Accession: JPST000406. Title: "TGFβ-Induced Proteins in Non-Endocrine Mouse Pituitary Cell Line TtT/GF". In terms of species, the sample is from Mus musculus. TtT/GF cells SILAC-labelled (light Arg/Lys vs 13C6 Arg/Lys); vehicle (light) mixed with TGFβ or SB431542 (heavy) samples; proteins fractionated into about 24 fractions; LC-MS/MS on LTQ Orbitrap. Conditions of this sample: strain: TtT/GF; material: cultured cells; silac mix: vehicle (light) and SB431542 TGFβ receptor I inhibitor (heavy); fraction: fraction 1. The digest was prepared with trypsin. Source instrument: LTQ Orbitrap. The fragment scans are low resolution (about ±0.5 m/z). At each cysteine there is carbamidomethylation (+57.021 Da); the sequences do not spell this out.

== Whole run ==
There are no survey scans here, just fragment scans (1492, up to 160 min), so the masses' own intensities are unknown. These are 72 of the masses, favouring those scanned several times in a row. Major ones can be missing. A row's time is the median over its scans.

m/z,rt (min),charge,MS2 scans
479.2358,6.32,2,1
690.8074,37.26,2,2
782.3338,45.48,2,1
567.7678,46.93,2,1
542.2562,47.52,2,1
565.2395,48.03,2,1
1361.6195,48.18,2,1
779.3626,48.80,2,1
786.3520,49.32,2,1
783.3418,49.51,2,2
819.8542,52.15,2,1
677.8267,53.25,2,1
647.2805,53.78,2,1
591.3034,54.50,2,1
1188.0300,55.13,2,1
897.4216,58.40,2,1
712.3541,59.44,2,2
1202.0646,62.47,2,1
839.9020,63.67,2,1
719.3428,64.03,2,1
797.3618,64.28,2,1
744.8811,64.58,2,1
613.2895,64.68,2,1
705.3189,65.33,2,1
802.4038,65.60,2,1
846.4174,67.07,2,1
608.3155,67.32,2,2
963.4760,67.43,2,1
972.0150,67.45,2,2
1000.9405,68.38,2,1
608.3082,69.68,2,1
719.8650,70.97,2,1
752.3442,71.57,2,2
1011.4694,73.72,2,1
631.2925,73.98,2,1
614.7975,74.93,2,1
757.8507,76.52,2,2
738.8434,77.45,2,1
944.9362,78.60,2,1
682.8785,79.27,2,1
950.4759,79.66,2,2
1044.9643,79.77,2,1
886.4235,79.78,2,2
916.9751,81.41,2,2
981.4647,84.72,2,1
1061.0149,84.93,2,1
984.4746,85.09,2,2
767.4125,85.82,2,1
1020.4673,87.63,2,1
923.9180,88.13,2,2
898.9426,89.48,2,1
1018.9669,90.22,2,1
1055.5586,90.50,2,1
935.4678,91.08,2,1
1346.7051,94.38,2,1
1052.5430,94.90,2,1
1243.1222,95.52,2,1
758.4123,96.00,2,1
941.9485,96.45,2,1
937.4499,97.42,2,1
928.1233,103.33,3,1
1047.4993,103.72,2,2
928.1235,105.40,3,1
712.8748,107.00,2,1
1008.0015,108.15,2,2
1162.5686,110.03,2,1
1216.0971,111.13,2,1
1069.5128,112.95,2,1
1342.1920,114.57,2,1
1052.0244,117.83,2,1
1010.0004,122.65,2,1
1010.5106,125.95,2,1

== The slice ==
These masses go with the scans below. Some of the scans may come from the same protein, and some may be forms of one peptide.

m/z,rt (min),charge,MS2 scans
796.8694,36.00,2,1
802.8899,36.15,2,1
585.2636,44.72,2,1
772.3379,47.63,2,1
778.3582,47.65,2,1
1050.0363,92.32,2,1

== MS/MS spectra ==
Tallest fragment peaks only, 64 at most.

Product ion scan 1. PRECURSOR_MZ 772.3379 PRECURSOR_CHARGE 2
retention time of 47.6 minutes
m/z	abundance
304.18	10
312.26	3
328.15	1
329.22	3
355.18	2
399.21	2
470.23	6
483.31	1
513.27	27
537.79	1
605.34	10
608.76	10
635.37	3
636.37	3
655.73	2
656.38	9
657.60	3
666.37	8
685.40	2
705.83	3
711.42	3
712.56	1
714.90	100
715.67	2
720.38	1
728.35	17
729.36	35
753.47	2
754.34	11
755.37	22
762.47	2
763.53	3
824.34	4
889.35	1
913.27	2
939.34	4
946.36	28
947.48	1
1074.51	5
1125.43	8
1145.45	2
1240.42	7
Likeliest peptide: DPDAAKPEDWDER, 99%
From: Calreticulin (Calr, P14211)
Assigned peaks: 714.90 = y12^2+ | 946.36 = y7 | 304.18 = y2 | 608.76 = y10^2+ | 605.34 = y4 | 1125.43 = b10 | 666.37 = y11^2+ | 1240.42 = b11 | 470.23 = b5 | 1074.51 = y8 | 824.34 = b8 | 939.34 = b9 | 705.83 = y12-18^2+ | 763.53 = p-18^2+ | 685.40 = b12^2+ | 1145.45 = y9 | 947.48 = y7 M+1

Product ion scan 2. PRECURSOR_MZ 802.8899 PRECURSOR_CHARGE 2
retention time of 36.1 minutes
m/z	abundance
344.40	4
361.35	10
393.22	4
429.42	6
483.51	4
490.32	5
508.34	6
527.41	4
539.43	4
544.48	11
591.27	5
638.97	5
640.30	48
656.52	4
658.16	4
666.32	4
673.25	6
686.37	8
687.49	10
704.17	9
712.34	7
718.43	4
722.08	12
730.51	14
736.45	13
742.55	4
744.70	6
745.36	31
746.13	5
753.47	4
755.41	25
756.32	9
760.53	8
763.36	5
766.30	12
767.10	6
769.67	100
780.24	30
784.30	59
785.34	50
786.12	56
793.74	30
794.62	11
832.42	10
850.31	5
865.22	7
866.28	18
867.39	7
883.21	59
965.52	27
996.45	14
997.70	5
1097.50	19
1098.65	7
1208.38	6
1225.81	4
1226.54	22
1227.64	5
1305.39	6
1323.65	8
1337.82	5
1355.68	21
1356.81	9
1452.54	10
Likeliest peptide: DK[Label:13C(6)]EETIQDTQEEK[Label:13C(6)], 99%
From: Band 4.1-like protein 2 (Epb41l2, O70318)
Assigned peaks: 883.21 = y7 | 640.30 = y5 | 745.36 = y12^2+ | 793.74 = p-18^2+ | 965.52 = b8 | 755.41 = y6 | 1226.54 = y10 | 1355.68 = y11 | 1097.50 = y9 | 866.28 = y7-17 | 996.45 = y8 | 736.45 = y12-18^2+ | 722.08 = b6 | 1452.54 = b12 | 832.42 = b7-18 | 756.32 = y6 M+1 | 1356.81 = y11 M+1 | 704.17 = b6-18 | 1323.65 = b11 | 867.39 = y7-17 M+1 | 1098.65 = y9 M+1 | 865.22 = y7-18 | 508.34 = b4 | 591.27 = b5-18 | 1227.64 = y10 M+1 | 850.31 = b7 | 539.43 = y4 | 393.22 = y3-18

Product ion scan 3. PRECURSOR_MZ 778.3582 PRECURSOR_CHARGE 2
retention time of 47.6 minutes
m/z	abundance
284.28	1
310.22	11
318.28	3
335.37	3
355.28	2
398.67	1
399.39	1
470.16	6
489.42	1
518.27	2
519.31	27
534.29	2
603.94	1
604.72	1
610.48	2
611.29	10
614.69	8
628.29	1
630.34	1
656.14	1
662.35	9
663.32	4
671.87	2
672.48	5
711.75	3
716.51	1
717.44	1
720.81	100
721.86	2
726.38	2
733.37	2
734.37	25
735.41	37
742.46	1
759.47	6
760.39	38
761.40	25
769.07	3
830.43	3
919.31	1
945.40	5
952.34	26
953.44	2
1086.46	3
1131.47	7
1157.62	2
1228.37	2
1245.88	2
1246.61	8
Relative to scan 1, this peptide measures about 12.04 Da heavier. The peaks in common include that scan's b5. Shifted by that mass, divided by the ion's charge: that scan's y8 to 1086.46, y11^2+ to 672.48, y12^2+ to 720.81.
Likeliest peptide: DPDAAK[Label:13C(6)]PEDWDER[Label:13C(6)], 99%
From: Calreticulin (Calr, P14211)
Assigned peaks: 720.81 = y12^2+ | 952.34 = y7 | 310.22 = y2 | 611.29 = y4 | 1246.61 = b11 | 614.69 = y10^2+ or b11-18^2+ | 1131.47 = b10 | 470.16 = b5 | 945.40 = b9 | 672.48 = y11^2+ | 711.75 = y12-18^2+ | 830.43 = b8 | 1086.46 = y8 | 726.38 = y5 | 953.44 = y7 M+1

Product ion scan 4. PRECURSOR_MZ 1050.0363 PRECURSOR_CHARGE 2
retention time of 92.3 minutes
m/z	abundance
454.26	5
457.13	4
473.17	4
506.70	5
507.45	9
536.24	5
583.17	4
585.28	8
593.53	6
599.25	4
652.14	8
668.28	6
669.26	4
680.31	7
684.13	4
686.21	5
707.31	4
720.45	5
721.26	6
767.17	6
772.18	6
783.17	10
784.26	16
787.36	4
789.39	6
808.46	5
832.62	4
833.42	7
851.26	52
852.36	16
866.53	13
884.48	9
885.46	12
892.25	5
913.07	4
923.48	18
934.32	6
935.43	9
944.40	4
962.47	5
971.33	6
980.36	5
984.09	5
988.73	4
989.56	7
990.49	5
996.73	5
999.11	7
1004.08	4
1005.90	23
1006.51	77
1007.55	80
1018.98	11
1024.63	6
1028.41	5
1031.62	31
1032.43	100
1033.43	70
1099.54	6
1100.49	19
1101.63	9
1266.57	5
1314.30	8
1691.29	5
Likeliest peptide: DLLVTGAYEITDQSGGAGGLR[Label:13C(6)], 80%
From: Transmembrane emp24 domain-containing protein 10 (Tmed10, Q9D1D4), if the peptide is right
Assigned peaks: 1007.55 = y11-17 | 923.48 = y10 | 652.14 = b7-18 | 833.42 = b8 | 680.31 = y8 | 1024.63 = y11 | 593.53 = y7 | 536.24 = y6 | 962.47 = b9 | 1266.57 = y13 | 808.46 = y9 | 944.40 = b9-18 | 599.25 = b6

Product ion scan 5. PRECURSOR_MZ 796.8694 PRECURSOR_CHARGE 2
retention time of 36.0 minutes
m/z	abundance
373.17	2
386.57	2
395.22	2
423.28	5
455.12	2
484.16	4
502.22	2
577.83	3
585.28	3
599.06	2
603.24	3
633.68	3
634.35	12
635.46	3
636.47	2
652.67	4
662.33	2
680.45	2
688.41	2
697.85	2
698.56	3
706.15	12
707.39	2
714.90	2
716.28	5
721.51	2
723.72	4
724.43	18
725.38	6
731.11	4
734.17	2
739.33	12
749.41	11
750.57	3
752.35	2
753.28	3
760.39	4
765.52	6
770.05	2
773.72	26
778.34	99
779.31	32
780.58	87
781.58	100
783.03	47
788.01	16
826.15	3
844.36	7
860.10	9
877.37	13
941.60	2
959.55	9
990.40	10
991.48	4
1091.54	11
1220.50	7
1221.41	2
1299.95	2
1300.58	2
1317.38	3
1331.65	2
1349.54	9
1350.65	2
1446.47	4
Likeliest peptide: DKEETIQDTQEEK, 99%
From: Band 4.1-like protein 2 (Epb41l2, O70318)
Assigned peaks: 788.01 = p-18^2+ | 877.37 = y7 | 634.35 = y5 | 739.33 = y12^2+ | 1091.54 = y9 | 749.41 = y6 | 990.40 = y8 | 959.55 = b8 | 1349.54 = y11 | 1220.50 = y10 | 844.36 = b7 | 716.28 = b6 | 991.48 = y8 M+1 | 1446.47 = b12 | 484.16 = b4-18 | 585.28 = b5-18 | 635.46 = y5 M+1 | 750.57 = y6 M+1 | 603.24 = b5 | 1331.65 = y11-18 | 1221.41 = y10 M+1 | 502.22 = b4 | 688.41 = a6 | 1350.65 = y11 M+1 | 373.17 = b3 | 1300.58 = b11-17

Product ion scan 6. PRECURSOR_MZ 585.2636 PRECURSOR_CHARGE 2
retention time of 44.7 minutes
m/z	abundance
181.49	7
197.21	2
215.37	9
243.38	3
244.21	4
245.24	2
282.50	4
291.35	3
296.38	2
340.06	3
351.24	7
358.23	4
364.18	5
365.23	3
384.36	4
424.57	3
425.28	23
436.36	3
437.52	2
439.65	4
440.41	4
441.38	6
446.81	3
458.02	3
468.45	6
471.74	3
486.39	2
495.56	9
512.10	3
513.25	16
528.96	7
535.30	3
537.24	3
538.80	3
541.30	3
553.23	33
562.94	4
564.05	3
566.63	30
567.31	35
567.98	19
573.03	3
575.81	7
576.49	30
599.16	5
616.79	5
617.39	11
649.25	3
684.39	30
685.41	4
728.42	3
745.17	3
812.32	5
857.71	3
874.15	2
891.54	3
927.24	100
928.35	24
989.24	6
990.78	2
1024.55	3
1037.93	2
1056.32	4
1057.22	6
Likeliest peptide: LEDQMQEDR[Label:13C(6)], 99%
From: Caveolae-associated protein 2 (Cavin2, Q63918)
Assigned peaks: 927.24 = y7 | 553.23 = y4 | 684.39 = y5 | 576.49 = p-18^2+ | 928.35 = y7 M+1 | 425.28 = y3 | 617.39 = b5 | 215.37 = a2 | 989.24 = b8 | 812.32 = y6 | 599.16 = b5-18 | 358.23 = b3 | 1056.32 = y8 | 685.41 = y5 M+1 | 535.30 = y4-18 | 340.06 = b3-18 | 745.17 = b6

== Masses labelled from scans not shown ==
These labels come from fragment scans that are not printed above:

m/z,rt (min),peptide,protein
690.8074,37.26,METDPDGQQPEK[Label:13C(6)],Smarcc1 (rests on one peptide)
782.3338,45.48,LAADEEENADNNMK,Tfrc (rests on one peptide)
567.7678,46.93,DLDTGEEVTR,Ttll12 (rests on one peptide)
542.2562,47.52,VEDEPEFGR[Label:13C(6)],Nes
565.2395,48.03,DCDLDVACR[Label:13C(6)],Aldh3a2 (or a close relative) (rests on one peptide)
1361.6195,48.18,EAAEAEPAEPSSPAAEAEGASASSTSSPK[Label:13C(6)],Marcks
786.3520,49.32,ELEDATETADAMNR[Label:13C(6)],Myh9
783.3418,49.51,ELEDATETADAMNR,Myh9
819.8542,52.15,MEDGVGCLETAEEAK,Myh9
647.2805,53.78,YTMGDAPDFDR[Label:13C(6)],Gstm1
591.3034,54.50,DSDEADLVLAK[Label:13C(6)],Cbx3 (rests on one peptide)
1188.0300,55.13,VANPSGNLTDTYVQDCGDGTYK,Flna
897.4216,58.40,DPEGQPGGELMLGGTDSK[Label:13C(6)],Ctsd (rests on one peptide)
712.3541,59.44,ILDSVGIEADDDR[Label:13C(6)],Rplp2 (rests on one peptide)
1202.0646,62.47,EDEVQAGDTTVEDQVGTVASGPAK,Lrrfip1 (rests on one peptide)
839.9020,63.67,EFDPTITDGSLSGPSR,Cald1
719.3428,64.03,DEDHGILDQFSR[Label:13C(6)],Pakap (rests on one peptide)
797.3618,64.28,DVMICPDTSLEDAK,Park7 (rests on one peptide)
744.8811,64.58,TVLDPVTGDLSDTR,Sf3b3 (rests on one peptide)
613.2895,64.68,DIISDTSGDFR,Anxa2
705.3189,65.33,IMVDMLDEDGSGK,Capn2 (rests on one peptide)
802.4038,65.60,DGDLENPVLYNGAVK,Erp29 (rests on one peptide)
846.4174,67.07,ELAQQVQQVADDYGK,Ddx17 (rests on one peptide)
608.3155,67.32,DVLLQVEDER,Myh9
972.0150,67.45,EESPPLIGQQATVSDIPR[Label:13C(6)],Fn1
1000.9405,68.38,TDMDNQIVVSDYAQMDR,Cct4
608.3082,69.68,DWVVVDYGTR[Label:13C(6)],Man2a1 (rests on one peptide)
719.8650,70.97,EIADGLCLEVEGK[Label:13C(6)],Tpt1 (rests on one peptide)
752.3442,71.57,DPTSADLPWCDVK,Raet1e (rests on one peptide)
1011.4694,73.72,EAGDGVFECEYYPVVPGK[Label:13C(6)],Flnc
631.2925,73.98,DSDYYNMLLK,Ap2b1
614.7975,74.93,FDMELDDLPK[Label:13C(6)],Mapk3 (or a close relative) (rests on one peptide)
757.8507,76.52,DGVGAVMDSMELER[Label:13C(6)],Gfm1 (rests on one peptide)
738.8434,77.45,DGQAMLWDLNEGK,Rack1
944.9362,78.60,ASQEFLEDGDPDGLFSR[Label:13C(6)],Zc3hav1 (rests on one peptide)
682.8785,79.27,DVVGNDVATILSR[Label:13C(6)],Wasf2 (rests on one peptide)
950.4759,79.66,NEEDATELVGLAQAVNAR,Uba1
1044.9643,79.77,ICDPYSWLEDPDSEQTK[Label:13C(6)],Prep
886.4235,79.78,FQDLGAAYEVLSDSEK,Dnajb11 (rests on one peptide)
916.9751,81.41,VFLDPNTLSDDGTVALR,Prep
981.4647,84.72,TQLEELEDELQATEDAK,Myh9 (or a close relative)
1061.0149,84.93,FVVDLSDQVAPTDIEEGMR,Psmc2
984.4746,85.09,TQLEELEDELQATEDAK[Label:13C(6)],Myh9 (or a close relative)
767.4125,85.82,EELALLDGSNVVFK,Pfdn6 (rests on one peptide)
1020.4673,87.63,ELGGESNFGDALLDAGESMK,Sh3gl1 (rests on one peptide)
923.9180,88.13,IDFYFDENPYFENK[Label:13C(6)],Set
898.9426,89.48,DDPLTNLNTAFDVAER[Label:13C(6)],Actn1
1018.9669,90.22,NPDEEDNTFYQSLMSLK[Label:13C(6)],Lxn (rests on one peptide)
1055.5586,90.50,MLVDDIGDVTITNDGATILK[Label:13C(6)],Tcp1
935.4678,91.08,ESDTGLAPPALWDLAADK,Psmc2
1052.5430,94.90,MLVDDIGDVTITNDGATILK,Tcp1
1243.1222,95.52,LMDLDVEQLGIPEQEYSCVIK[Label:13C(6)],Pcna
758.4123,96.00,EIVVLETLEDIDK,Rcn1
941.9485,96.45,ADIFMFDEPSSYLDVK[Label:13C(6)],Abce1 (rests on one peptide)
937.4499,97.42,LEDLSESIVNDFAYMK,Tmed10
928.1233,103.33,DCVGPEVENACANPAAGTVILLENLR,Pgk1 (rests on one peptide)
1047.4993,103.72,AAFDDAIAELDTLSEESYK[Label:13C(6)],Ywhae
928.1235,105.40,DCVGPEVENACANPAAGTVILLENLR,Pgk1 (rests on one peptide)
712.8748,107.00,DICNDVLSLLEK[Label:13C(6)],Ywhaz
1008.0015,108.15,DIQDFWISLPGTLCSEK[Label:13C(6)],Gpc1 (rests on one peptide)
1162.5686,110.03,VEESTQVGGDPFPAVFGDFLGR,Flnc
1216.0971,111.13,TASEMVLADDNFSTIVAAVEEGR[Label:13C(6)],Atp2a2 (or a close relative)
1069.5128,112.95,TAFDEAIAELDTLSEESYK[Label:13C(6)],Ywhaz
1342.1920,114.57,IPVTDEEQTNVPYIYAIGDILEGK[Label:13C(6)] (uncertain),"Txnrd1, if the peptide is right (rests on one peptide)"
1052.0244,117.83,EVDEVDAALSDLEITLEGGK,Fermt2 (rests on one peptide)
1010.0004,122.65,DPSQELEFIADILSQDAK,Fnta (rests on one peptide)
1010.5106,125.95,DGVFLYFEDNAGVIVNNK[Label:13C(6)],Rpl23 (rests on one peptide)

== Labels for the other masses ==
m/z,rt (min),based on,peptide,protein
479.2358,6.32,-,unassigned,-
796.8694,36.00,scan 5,DKEETIQDTQEEK,Epb41l2
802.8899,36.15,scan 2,DK[Label:13C(6)]EETIQDTQEEK[Label:13C(6)],Epb41l2
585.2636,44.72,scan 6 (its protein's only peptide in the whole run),LEDQMQEDR[Label:13C(6)],Cavin2 (rests on one peptide)
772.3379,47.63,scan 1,DPDAAKPEDWDER,Calr
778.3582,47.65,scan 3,DPDAAK[Label:13C(6)]PEDWDER[Label:13C(6)],Calr
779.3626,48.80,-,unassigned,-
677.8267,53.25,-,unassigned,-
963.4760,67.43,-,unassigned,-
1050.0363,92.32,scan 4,DLLVTGAYEITDQSGGAGGLR[Label:13C(6)] (uncertain),"Tmed10, if the peptide is right"
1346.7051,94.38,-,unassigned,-